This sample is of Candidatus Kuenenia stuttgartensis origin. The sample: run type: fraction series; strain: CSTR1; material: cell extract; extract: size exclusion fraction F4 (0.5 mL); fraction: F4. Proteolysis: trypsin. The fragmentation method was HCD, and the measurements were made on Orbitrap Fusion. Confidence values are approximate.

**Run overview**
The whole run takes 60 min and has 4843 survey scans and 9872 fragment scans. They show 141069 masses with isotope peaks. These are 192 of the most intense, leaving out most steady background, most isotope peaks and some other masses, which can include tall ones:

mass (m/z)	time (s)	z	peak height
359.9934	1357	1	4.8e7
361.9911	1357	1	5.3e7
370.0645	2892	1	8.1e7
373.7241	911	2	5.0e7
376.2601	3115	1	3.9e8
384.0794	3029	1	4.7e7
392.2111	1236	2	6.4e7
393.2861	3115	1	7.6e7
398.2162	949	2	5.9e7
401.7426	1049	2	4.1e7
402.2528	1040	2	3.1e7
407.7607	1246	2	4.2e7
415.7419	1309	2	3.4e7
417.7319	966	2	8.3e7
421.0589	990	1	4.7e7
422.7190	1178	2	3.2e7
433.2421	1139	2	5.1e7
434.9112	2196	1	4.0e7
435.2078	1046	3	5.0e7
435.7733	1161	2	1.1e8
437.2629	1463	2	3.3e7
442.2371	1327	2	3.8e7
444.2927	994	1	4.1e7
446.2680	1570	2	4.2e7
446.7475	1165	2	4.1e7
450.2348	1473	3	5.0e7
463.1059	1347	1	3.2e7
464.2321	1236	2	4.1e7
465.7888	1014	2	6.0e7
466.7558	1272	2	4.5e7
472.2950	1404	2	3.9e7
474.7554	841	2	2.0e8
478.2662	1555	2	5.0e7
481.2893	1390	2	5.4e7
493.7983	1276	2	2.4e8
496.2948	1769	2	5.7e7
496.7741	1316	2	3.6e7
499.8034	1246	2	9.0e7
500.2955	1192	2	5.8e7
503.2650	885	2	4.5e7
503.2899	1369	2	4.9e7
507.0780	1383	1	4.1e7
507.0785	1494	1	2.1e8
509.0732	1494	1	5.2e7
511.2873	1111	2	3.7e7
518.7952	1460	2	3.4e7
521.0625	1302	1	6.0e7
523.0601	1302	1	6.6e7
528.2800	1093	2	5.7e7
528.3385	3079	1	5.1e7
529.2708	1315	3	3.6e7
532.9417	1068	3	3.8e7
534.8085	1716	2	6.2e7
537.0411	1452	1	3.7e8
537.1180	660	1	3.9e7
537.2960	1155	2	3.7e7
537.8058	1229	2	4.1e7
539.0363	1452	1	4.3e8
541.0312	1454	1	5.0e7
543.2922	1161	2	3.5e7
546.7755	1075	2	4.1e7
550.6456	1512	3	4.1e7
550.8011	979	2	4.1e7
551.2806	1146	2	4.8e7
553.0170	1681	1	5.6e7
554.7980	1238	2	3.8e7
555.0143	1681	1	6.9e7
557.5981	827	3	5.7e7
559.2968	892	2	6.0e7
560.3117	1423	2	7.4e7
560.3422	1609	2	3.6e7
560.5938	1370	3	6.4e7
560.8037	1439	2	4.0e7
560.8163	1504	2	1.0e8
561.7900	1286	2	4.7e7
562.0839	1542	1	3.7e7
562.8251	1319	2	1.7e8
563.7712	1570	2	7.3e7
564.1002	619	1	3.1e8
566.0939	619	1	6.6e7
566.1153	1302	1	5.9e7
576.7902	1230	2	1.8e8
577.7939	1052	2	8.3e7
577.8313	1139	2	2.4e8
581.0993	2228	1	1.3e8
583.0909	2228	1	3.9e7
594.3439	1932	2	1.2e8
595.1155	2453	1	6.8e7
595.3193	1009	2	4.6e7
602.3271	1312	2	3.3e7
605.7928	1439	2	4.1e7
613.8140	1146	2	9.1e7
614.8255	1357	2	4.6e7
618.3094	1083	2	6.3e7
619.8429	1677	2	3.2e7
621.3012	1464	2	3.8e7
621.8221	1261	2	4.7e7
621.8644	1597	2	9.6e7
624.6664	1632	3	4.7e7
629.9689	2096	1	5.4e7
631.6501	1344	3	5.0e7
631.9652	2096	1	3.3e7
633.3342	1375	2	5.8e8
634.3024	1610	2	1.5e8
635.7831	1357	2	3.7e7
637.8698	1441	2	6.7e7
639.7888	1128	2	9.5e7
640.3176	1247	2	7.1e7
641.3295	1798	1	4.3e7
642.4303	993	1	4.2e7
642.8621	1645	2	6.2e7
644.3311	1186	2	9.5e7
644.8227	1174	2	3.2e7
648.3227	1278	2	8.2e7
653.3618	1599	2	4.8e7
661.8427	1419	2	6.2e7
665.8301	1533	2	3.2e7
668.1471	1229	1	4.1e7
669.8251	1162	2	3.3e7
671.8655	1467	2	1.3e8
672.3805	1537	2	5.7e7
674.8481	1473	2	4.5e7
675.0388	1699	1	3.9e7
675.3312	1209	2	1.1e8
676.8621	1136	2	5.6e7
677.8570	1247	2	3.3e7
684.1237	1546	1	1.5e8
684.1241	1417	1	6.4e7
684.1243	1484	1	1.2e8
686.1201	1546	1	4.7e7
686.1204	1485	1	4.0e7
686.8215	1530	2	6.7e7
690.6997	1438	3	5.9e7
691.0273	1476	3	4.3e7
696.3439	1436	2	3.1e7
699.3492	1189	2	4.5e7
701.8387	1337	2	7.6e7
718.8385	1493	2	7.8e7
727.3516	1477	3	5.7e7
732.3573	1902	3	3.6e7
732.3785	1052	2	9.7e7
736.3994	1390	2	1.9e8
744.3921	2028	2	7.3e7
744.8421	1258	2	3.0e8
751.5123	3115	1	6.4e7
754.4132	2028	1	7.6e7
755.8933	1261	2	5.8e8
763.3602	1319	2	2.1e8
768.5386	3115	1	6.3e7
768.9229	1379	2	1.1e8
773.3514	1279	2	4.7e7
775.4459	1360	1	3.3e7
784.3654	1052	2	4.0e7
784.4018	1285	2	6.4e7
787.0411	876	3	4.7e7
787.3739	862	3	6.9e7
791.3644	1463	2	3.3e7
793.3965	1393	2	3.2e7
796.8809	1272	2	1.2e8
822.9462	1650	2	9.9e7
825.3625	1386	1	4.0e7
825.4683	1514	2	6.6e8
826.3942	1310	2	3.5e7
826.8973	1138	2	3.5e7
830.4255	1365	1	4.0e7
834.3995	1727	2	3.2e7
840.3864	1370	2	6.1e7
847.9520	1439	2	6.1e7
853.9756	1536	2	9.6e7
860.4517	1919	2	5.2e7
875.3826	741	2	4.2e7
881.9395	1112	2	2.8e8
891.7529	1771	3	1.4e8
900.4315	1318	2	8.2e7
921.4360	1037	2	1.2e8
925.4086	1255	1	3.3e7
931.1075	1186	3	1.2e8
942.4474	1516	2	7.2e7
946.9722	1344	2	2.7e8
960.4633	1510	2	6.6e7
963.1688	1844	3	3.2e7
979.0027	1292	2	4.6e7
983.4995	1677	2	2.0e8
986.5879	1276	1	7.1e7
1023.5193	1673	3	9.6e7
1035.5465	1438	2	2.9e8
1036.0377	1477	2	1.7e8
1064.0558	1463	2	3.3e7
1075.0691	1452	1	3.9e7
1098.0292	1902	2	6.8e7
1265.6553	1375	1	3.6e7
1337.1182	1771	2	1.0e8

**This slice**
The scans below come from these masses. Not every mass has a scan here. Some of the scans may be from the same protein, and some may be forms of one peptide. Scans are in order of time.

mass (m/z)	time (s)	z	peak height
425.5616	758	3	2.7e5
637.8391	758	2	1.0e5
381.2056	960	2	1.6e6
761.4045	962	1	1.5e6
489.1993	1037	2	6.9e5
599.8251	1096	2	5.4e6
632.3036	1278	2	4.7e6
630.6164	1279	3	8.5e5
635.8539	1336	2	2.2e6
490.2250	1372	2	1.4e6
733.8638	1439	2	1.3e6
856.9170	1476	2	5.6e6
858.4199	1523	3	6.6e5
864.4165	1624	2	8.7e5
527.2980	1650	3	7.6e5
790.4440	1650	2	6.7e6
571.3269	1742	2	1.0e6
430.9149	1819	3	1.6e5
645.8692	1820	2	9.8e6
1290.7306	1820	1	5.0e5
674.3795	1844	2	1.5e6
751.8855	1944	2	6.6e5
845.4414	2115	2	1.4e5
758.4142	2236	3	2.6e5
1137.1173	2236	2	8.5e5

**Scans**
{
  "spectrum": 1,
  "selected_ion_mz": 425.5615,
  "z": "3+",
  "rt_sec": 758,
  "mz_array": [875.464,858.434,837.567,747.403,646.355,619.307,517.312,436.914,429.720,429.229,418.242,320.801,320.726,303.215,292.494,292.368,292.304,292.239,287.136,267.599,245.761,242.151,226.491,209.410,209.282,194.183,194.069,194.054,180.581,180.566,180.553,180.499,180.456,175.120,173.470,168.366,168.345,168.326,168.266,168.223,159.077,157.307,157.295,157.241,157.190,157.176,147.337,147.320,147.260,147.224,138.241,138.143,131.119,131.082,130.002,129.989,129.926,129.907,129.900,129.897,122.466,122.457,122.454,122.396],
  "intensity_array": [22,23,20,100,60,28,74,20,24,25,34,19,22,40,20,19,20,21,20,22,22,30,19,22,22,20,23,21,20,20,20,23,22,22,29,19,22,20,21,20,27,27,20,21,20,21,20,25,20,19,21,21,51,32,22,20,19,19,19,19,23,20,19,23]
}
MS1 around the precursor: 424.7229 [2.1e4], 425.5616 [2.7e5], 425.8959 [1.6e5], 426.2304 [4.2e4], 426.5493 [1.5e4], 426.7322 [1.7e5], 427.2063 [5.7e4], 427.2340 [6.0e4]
Peptide: LQSAQTEVDRK
Confidence in the match: 99%
Source protein: Uncharacterized protein (KsCSTR_17910, Q1Q297, Kuenenia stuttgartiensis)
Marked peaks: 242.151: b2, 287.136: int. QSA, 303.215: y2, 418.242: y3, 429.229: y7-H2O 2+, 429.720: y7-NH3 2+, 517.312: y4, 646.355: y5, 747.403: y6, 858.434: y7-NH3, 875.464: y7

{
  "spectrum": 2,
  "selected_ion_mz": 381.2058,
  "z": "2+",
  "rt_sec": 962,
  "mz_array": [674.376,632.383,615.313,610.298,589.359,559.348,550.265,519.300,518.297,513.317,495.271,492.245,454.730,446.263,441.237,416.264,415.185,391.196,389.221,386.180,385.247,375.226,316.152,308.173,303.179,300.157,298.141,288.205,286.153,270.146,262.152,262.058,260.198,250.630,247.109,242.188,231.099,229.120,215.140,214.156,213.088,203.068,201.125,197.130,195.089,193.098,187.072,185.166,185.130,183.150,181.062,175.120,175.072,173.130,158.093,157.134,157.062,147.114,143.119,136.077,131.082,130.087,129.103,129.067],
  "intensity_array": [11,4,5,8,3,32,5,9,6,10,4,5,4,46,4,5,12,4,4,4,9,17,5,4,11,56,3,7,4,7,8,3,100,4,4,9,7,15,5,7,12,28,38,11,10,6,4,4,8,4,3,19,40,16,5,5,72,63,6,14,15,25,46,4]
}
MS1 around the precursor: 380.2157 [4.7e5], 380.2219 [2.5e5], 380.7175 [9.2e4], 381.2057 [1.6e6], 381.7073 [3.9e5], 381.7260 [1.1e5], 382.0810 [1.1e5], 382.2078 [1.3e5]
Peptide: SDIADIK
Confidence in the match: 99%
Source protein: Probable cytosol aminopeptidase (pepA, Q1Q646, Kuenenia stuttgartiensis)
Marked peaks: 129.103: y1-H2O, 130.087: y1-NH3, 147.114: y1, 175.072: a2, 203.068: b2, 242.188: y2-H2O, 260.198: y2, 298.141: b3-H2O, 300.157: int. DIA, 316.152: b3, 375.226: y3, 415.185: int. DIAD, 446.263: y4, 559.348: y5, 674.376: y6

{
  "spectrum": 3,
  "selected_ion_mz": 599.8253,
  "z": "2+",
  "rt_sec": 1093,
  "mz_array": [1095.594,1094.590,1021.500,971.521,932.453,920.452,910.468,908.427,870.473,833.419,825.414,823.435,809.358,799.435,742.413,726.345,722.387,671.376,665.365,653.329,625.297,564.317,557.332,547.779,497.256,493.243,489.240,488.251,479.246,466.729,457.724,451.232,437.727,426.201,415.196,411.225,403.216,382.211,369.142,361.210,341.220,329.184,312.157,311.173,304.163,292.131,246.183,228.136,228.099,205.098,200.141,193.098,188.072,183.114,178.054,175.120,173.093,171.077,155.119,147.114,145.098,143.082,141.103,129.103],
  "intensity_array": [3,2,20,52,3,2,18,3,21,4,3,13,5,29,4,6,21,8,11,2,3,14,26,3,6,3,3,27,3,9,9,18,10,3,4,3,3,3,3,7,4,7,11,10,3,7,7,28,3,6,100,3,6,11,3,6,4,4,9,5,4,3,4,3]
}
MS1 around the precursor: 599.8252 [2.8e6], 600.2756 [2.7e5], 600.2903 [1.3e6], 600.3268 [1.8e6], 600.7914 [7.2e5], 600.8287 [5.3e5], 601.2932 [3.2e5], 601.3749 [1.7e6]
Peptide: NITAGANPVDVK
Confidence in the match: 99%
Source protein: Chaperonin GroEL (groEL, Q1PZK4, Kuenenia stuttgartiensis)
Marked peaks: 129.103: y1-H2O, 145.098: int. TA-CO, 147.114: y1, 173.093: int. TA, 200.141: a2, 228.136: b2, 246.183: y2, 311.173: b3-H2O, 312.157: b3-NH3, 329.184: b3, 361.210: y3, 382.211: b4-H2O, 411.225: int. PVDV, 426.201: int. NPVD, 557.332: y5, 625.297: b7-NH3, 671.376: y6, 742.413: y7, 799.435: y8, 870.473: y9, 971.521: y10

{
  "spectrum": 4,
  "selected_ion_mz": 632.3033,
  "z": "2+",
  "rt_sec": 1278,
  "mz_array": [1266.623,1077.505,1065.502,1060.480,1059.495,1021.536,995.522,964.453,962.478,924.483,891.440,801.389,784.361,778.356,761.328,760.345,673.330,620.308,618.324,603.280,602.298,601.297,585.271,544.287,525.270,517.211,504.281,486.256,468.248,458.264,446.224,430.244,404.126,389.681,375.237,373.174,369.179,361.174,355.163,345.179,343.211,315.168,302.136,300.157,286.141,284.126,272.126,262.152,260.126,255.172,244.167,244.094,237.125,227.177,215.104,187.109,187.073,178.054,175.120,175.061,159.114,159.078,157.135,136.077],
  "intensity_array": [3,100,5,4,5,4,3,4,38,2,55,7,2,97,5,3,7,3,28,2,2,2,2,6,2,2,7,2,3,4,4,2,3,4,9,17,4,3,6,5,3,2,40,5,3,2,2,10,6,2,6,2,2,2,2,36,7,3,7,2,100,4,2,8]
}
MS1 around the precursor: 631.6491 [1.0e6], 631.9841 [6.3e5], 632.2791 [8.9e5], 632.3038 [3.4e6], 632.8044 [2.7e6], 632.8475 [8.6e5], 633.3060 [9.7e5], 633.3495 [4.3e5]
Peptide: SVDALC(cam)NELSR
Confidence in the match: 99%
Source protein: Chaperonin GroEL (groEL, Q1PZK4, Kuenenia stuttgartiensis)
Marked peaks: 159.078: int. DA-CO, 159.114: a2, 175.120: y1, 187.073: int. DA, 187.109: b2, 215.104: int. VD, 244.094: int. NE, 262.152: y2, 284.126: b3-H2O, 286.141: int. VDA, 300.157: int. DAL, 302.136: b3, 345.179: a4, 355.163: b4-H2O, 373.174: b4, 375.237: y3, 389.681: y6 2+, 404.126: int. C(cam)NE, 446.224: y7 2+, 458.264: a5, 468.248: b5-H2O, 486.256: b5, 504.281: y4, 517.211: int. LC(cam)NE, 601.297: y5-NH3, 618.324: y5, 760.345: y6-H2O, 761.328: y6-NH3, 778.356: y6, 891.440: y7, 962.478: y8, 1059.495: y9-H2O, 1060.480: y9-NH3, 1077.505: y9

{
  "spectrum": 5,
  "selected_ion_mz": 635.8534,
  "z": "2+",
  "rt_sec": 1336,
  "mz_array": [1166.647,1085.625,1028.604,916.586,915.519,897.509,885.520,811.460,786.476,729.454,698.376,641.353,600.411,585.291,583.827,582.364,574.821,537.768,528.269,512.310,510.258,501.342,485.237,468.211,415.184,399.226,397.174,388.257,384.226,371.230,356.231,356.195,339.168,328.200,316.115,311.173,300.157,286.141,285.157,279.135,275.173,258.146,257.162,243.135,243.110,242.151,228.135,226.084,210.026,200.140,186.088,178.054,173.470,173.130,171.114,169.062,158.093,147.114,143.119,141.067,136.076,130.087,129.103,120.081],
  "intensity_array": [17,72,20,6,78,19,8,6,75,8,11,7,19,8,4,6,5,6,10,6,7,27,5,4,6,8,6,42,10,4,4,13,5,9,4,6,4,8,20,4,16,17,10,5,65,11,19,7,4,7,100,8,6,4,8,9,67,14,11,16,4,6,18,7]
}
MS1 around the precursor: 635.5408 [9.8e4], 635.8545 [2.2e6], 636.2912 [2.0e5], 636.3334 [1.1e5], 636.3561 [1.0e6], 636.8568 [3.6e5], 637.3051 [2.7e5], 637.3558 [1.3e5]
Peptide: NAGLEGEVILQK
Confidence in the match: 99%
Source protein: Chaperonin GroEL (groEL, Q1PZK4, Kuenenia stuttgartiensis)
Marked peaks: 129.103: y1-H2O, 130.087: y1-NH3, 143.119: int. GL-CO, 147.114: y1, 158.093: a2, 169.062: b2-NH3, 171.114: int. GL, 186.088: b2, 226.084: b3-NH3, 242.151: int. LQ, 243.110: b3, 243.135: int. LE, 257.162: y2-H2O, 258.146: y2-NH3, 275.173: y2, 286.141: int. GEV, 300.157: int. GLE, 316.115: int. EGE, 328.200: a4, 339.168: b4-NH3, 356.195: b4, 371.230: y3-NH3, 388.257: y3, 399.226: int. GEVI, 415.184: int. EGEV, 468.211: b5-NH3, 485.237: b5, 501.342: y4, 600.411: y5, 729.454: y6, 786.476: y7, 897.509: y8-H2O, 915.519: y8, 1028.604: y9, 1085.625: y10

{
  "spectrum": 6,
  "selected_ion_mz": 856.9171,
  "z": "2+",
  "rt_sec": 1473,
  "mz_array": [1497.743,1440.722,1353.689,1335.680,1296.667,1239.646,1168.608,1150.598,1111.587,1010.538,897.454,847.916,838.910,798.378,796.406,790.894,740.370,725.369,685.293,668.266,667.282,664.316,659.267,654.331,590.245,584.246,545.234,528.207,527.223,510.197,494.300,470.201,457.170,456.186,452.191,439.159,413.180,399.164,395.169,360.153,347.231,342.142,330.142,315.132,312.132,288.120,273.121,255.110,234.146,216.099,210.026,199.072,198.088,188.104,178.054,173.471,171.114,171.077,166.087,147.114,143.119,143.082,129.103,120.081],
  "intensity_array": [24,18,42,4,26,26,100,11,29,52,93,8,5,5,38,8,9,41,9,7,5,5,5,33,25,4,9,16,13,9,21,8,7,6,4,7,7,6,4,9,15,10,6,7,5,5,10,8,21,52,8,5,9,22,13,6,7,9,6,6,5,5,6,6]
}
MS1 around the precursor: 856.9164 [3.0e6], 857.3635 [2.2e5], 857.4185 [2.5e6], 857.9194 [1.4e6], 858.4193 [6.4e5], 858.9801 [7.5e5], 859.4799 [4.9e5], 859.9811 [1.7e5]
Peptide: NTGSGGAGTITAAC(cam)FLSK
Confidence in the match: 98%
Source protein: Probable cytosol aminopeptidase (pepA, Q1Q646, Kuenenia stuttgartiensis)
Marked peaks: 120.081: immonium F, 129.103: y1-H2O, 143.082: int. AA, 147.114: y1, 188.104: a2, 198.088: b2-H2O, 199.072: b2-NH3, 216.099: b2, 234.146: y2, 255.110: b3-H2O, 273.121: b3, 342.142: b4-H2O, 347.231: y3, 360.153: b4, 399.164: b5-H2O, 456.186: b6-H2O, 457.170: b6-NH3, 494.300: y4, 527.223: b7-H2O, 528.207: b7-NH3, 545.234: b7, 584.246: b8-H2O, 654.331: y5, 685.293: b9-H2O, 725.369: y6, 740.370: y16-H2O 2+, 790.894: y17-H2O 2+, 796.406: y7, 798.378: b10-H2O, 847.916: p-H2O 2+, 897.454: y8, 1010.538: y9, 1111.587: y10, 1150.598: y11-H2O, 1168.608: y11, 1239.646: y12, 1296.667: y13, 1335.680: y14-H2O, 1353.689: y14, 1440.722: y15, 1497.743: y16

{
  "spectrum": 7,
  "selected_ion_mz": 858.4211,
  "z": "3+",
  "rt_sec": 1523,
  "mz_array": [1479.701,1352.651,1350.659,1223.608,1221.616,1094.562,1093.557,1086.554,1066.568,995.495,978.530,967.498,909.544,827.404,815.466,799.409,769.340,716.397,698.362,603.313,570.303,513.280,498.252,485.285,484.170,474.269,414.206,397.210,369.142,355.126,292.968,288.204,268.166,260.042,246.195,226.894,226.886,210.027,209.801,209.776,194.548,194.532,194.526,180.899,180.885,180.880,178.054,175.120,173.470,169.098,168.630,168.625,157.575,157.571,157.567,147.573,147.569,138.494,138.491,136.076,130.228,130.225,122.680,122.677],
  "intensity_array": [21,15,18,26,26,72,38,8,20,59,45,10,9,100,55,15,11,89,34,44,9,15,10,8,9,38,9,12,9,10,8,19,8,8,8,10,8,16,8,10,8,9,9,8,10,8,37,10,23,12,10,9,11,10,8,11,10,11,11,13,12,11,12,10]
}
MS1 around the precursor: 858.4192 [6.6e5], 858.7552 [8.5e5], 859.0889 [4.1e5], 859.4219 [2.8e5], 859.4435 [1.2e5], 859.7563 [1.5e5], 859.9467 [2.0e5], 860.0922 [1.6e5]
Peptide: RENIGQEPAVEEQDYVIEGELR
Confidence in the match: 99%
Source protein: LysM domain/BON superfamily protein (KsCSTR_05360, Q1Q042, Kuenenia stuttgartiensis)
Marked peaks: 136.076: immonium Y, 169.098: int. PA, 175.120: y1, 268.166: int. PAV, 288.204: y2, 397.210: int. EPAV, 414.206: b7 2+, 474.269: y4, 485.285: a4, 498.252: b9 2+, 513.280: b4, 570.303: b5, 603.313: y5, 698.362: b6, 716.397: y6, 799.409: a7, 815.466: y7, 827.404: b7, 967.498: a9, 978.530: y8, 995.495: b9, 1066.568: a10, 1093.557: y9, 1094.562: b10, 1221.616: y10, 1223.608: b11, 1350.659: y11, 1352.651: b12, 1479.701: y12

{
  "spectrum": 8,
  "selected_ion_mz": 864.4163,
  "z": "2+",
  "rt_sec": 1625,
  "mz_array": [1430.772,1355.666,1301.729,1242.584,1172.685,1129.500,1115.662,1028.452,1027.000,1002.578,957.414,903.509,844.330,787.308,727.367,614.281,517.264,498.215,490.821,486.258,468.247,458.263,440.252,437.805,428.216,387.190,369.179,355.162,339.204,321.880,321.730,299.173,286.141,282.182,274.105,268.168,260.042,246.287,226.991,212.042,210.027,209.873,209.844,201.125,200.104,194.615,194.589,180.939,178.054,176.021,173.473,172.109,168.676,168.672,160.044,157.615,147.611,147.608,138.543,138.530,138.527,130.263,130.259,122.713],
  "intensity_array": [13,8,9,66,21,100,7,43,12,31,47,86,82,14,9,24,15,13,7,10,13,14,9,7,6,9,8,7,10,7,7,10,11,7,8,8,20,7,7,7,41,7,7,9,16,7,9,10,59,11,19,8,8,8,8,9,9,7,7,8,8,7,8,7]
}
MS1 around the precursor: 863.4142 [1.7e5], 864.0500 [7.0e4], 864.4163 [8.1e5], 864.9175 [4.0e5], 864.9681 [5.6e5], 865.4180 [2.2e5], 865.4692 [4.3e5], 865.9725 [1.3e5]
Peptide: VGESIITAIGSSDC(cam)YR
Confidence in the match: 99%
Source protein: Uncharacterized protein (KsCSTR_17910, Q1Q297, Kuenenia stuttgartiensis)
Marked peaks: 274.105: int. GES, 286.141: b3, 355.162: b4-H2O, 387.190: int. GESI, 458.263: a5, 468.247: b5-H2O, 486.258: b5, 498.215: y3, 787.308: y6, 844.330: y7, 957.414: y8, 1028.452: y9, 1129.500: y10, 1242.584: y11, 1355.666: y12

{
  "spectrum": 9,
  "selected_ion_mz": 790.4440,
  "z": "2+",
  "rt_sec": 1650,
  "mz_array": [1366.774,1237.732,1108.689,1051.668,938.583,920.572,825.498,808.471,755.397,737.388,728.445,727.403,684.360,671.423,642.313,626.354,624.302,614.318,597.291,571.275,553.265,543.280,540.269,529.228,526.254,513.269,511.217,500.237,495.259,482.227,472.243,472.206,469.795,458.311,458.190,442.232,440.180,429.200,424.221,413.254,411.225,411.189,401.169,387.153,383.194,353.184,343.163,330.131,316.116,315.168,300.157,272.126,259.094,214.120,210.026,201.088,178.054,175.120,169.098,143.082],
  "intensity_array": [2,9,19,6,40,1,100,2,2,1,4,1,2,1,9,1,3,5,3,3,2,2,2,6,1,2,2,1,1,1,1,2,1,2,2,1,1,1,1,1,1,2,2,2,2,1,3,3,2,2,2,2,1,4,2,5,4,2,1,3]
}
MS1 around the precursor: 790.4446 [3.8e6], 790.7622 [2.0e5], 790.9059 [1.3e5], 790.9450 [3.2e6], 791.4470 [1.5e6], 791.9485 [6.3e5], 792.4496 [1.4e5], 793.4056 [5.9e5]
Peptide: AAAEEGILPGGGVGLIR
Confidence in the match: 99%
Source protein: Chaperonin GroEL (groEL, Q1PZK4, Kuenenia stuttgartiensis)
Marked peaks: 143.082: b2, 175.120: y1, 201.088: int. AE, 214.120: b3, 259.094: int. EE, 272.126: int. AAE, 300.157: int. EGI, 315.168: a4, 316.116: int. EEG, 330.131: int. AEE, 343.163: b4, 387.153: int. AEEG, 401.169: int. AAEE, 413.254: y9 2+, 429.200: int. EEGI, 458.311: y4, 469.795: y10 2+, 472.206: b5, 511.217: b6-H2O, 529.228: b6, 614.318: a7, 624.302: b7-H2O, 642.313: b7, 671.423: y7, 727.403: a8, 728.445: y8, 737.388: b8-H2O, 755.397: b8, 808.471: y9-NH3, 825.498: y9, 938.583: y10, 1051.668: y11, 1108.689: y12, 1237.732: y13, 1366.774: y14

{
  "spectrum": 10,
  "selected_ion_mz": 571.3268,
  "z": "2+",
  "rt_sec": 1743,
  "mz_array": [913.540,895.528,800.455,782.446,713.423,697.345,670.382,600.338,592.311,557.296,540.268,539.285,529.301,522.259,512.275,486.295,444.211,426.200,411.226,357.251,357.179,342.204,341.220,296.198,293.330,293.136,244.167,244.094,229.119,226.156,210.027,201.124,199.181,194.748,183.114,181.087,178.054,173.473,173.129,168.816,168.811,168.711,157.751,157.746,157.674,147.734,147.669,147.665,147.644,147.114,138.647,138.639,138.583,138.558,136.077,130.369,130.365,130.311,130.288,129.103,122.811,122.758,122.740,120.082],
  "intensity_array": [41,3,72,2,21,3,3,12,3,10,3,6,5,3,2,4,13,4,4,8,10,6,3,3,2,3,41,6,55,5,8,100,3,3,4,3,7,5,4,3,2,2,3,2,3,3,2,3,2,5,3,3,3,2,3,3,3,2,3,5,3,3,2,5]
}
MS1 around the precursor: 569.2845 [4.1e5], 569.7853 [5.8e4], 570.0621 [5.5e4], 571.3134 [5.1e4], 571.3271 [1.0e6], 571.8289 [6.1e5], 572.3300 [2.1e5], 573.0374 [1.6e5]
Peptide: DLLSLNELPK
Confidence in the match: 99%
Source protein: LysM domain/BON superfamily protein (KsCSTR_05360, Q1Q042, Kuenenia stuttgartiensis)
Marked peaks: 129.103: y1-H2O, 147.114: y1, 201.124: a2, 226.156: y2-H2O, 229.119: b2, 244.094: int. NE, 244.167: y2, 342.204: b3, 357.179: int. LNE, 357.251: y3, 411.226: b4-H2O, 444.211: int. SLNE, 486.295: y4, 600.338: y5, 713.423: y6, 782.446: y7-H2O, 800.455: y7, 895.528: y8-H2O, 913.540: y8

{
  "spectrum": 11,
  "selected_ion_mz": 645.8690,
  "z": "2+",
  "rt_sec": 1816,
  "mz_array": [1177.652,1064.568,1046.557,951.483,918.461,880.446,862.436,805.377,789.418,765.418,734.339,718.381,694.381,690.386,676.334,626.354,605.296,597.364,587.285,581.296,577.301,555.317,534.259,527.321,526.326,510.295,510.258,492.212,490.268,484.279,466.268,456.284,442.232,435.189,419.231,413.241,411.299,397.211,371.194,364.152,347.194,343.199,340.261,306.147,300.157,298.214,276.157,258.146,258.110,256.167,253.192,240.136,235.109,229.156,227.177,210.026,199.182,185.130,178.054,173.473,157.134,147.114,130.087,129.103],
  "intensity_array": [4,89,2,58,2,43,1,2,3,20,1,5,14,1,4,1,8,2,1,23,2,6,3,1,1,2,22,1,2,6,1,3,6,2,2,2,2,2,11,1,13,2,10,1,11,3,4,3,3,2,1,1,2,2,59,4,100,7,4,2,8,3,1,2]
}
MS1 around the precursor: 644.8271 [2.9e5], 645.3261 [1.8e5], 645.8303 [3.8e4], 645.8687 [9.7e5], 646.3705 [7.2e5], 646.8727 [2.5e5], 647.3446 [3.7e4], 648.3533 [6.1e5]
Peptide: LILADALAYAEK
Confidence in the match: 99%
Source protein: Probable cytosol aminopeptidase (pepA, Q1Q646, Kuenenia stuttgartiensis)
Marked peaks: 129.103: y1-H2O, 130.087: y1-NH3, 147.114: y1, 157.134: int. LA-CO, 185.130: int. LA, 199.182: a2, 227.177: b2, 235.109: int. AY, 256.167: int. ALA, 258.110: int. ADA, 258.146: y2-H2O, 276.157: y2, 298.214: int. ILA, 300.157: int. LAD, 306.147: int. AYA, 340.261: b3, 347.194: y3, 364.152: int. YAE, 371.194: int. LADA, 411.299: b4, 413.241: int. ILAD, 419.231: int. ALAY, 435.189: int. AYAE, 510.258: y4, 526.326: b5, 581.296: y5, 597.364: b6, 694.381: y6, 765.418: y7, 862.436: y8-H2O, 880.446: y8, 951.483: y9, 1046.557: y10-H2O, 1064.568: y10, 1177.652: y11

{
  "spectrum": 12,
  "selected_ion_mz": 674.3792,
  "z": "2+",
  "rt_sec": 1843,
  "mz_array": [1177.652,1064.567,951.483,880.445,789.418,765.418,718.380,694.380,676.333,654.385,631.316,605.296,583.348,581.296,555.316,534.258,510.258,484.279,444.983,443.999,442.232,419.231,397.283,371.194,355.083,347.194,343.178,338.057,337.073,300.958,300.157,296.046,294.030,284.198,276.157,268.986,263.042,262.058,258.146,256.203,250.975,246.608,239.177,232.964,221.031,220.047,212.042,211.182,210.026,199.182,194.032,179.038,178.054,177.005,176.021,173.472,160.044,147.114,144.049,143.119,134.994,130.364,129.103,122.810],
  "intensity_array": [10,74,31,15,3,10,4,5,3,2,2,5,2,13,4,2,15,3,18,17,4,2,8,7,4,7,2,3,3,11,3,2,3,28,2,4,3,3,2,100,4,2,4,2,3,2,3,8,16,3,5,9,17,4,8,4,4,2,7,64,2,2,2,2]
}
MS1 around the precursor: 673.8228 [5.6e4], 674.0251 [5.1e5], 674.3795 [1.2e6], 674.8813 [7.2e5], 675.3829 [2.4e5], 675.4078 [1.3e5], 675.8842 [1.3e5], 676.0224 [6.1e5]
Compared with scan 11, this peptide measures about 57.02 Da heavier. Recurring here: scan 11's y4, y5, y6, y7, y8, y9, y10 and y11. Moved by the same mass: scan 11's b2 to 284.198, b3 to 397.283, b5 to 583.348, b6 to 654.385.
Peptide: (cam)-LILADALAYAEK
Confidence in the match: 85%
Source protein: Probable cytosol aminopeptidase (pepA, Q1Q646, Kuenenia stuttgartiensis)
Marked peaks: 129.103: y1-H2O, 143.119: a1, 147.114: y1, 256.203: a2, 258.146: y2-H2O, 276.157: y2, 284.198: b2, 300.157: int. LAD, 347.194: y3, 371.194: int. LADA, 397.283: b3, 419.231: int. ALAY, 510.258: y4, 581.296: y5, 583.348: b5, 654.385: b6, 694.380: y6, 765.418: y7, 880.445: y8, 951.483: y9, 1064.567: y10, 1177.652: y11

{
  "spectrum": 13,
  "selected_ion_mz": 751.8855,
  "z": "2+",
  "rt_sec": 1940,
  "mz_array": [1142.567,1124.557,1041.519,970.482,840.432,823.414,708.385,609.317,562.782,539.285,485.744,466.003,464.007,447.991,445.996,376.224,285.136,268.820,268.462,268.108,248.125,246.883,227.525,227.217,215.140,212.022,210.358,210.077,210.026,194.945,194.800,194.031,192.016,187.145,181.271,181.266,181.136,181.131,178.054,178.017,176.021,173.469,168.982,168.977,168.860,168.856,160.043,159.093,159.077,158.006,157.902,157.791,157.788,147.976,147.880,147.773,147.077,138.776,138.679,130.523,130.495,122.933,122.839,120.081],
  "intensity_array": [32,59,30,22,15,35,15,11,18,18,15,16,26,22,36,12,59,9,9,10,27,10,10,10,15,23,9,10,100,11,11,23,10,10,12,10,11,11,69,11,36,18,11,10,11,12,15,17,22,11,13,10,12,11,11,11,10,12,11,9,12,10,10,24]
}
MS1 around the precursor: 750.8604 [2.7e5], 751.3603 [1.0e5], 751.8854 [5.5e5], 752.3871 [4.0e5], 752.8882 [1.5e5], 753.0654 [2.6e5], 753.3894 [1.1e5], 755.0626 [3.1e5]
Peptide: FHPGAVVDFATLTGA
Confidence in the match: 99%
Source protein: Probable cytosol aminopeptidase (pepA, Q1Q646, Kuenenia stuttgartiensis)
Marked peaks: 120.081: immonium F, 147.077: y2, 248.125: y3, 285.136: b2, 485.744: b9 2+, 539.285: int. PGAVVD, 562.782: b11-H2O 2+, 609.317: b6, 708.385: b7, 823.414: b8, 970.482: b9, 1041.519: b10, 1124.557: b11-H2O, 1142.567: b11

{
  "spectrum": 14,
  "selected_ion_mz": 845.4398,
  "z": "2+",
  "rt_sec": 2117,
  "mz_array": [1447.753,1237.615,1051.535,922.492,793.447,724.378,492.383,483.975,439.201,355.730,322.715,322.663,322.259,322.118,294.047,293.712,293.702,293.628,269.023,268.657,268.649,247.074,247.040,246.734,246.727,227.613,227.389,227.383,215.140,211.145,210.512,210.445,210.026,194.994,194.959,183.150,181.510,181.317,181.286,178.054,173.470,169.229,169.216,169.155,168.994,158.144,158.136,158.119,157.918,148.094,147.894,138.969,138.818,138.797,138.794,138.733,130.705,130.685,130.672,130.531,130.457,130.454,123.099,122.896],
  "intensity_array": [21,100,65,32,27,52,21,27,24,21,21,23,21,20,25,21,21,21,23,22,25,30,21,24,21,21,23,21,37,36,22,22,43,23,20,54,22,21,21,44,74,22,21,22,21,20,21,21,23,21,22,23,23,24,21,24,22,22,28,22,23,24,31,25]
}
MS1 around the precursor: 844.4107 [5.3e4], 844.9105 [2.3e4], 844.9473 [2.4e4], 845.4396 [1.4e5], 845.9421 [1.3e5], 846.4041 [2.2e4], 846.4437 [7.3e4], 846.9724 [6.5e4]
Peptide: ELPLWEEYQELIK
Confidence in the match: 75%
Source protein: Probable cytosol aminopeptidase (pepA, Q1Q646, Kuenenia stuttgartiensis), if the peptide is right
Marked peaks: 215.140: a2, 724.378: y11 2+, 793.447: y6, 922.492: y7, 1051.535: y8, 1237.615: y9, 1447.753: y11

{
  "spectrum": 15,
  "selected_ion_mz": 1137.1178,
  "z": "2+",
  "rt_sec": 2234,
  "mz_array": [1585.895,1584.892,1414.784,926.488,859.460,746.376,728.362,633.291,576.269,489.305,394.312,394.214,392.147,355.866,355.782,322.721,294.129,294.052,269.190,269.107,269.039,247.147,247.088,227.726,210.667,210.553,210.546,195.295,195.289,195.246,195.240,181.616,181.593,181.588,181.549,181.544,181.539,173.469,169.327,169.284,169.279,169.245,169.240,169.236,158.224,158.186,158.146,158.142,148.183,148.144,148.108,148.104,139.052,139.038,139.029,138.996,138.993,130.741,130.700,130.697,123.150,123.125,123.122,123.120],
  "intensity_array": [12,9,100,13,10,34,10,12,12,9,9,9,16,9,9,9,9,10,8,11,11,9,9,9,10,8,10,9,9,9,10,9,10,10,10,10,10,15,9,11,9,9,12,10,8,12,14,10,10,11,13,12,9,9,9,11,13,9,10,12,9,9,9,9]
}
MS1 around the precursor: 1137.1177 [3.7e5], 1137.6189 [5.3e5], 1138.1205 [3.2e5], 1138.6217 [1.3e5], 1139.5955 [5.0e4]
Peptide: AIFEDLGIPLSSIELADLGTAK
Confidence in the match: 60%
Source protein: Chaperonin GroEL (groEL, Q1PZK4, Kuenenia stuttgartiensis), if the peptide is right
Marked peaks: 392.147: int. FED, 489.305: y5, 576.269: b5, 728.362: b7-H2O, 746.376: b7, 859.460: b8, 1414.784: y14, 1584.892: y16, 1585.895: y16 isotope

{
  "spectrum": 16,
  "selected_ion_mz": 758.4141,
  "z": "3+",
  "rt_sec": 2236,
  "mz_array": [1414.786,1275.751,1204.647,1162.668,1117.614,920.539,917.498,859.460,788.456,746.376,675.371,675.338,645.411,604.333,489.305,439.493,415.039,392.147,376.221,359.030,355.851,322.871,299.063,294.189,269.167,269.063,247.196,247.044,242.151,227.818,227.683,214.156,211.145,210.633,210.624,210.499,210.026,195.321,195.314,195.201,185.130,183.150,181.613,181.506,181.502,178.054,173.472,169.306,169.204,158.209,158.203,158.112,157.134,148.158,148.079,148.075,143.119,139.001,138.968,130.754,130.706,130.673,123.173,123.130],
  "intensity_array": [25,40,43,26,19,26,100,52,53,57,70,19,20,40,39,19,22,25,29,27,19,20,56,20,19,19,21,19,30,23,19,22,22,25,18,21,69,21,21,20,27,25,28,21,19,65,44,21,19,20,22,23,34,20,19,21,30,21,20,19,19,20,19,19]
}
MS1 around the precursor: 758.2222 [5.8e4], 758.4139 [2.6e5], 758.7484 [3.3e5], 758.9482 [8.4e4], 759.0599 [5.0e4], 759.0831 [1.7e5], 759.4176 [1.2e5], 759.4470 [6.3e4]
Peptide: AIFEDLGIPLSSIELADLGTAK
Confidence in the match: 99%
Source protein: Chaperonin GroEL (groEL, Q1PZK4, Kuenenia stuttgartiensis)
Marked peaks: 157.134: a2, 185.130: b2, 376.221: y4, 392.147: int. FED, 489.305: y5, 604.333: y6, 675.371: y7, 746.376: b7, 788.456: y8, 859.460: b8, 917.498: y9, 1117.614: y11, 1204.647: y12, 1414.786: y14

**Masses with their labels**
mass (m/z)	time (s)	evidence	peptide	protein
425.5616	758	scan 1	LQSAQTEVDRK	Uncharacterized protein (Q1Q297)
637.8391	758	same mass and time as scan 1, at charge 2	LQSAQTEVDRK	Uncharacterized protein (Q1Q297)
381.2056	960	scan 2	SDIADIK	pepA
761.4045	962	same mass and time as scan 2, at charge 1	SDIADIK	pepA
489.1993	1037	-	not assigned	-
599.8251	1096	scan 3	NITAGANPVDVK	groEL
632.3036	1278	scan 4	SVDALC(cam)NELSR	groEL
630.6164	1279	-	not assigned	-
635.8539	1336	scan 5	NAGLEGEVILQK	groEL
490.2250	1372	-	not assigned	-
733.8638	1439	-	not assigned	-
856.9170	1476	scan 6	NTGSGGAGTITAAC(cam)FLSK	pepA
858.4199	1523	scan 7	RENIGQEPAVEEQDYVIEGELR	LysM domain/BON superfamily protein (Q1Q042)
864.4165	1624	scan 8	VGESIITAIGSSDC(cam)YR	Uncharacterized protein (Q1Q297)
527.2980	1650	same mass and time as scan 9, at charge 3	AAAEEGILPGGGVGLIR	groEL
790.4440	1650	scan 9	AAAEEGILPGGGVGLIR	groEL
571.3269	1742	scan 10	DLLSLNELPK	LysM domain/BON superfamily protein (Q1Q042)
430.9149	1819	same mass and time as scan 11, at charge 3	LILADALAYAEK	pepA
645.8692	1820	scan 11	LILADALAYAEK	pepA
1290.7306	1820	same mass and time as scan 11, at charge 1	LILADALAYAEK	pepA
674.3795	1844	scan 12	(cam)-LILADALAYAEK	pepA
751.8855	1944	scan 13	FHPGAVVDFATLTGA	pepA
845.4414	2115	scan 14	ELPLWEEYQELIK (uncertain)	pepA, if the peptide is right
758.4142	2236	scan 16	AIFEDLGIPLSSIELADLGTAK	groEL
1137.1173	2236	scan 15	AIFEDLGIPLSSIELADLGTAK (uncertain)	groEL, if the peptide is right

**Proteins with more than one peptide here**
- Scans 1 and 8: 2 peptides of Uncharacterized protein (KsCSTR_17910, Q1Q297, Kuenenia stuttgartiensis). These scans cover residues 191-206 and 250-260 of its 338 residues.
- Scans 2, 6, 11, 12 and 13: 4 peptides of Probable cytosol aminopeptidase (pepA, Q1Q646, Kuenenia stuttgartiensis). These scans cover residues 355-381 and 430-454 of its 505 residues. Scan 14 may belong here too.
- Scans 3, 4, 5, 9 and 16: 5 peptides of Chaperonin GroEL (groEL, Q1PZK4, Kuenenia stuttgartiensis). These scans cover residues 106-117, 123-133, 300-321, 405-421 and 456-467 of its 537 residues. Scan 15 may belong here too.
- Scans 7 and 10: 2 peptides of LysM domain/BON superfamily protein (KsCSTR_05360, Q1Q042, Kuenenia stuttgartiensis). These scans cover residues 46-55 and 82-103 of its 279 residues.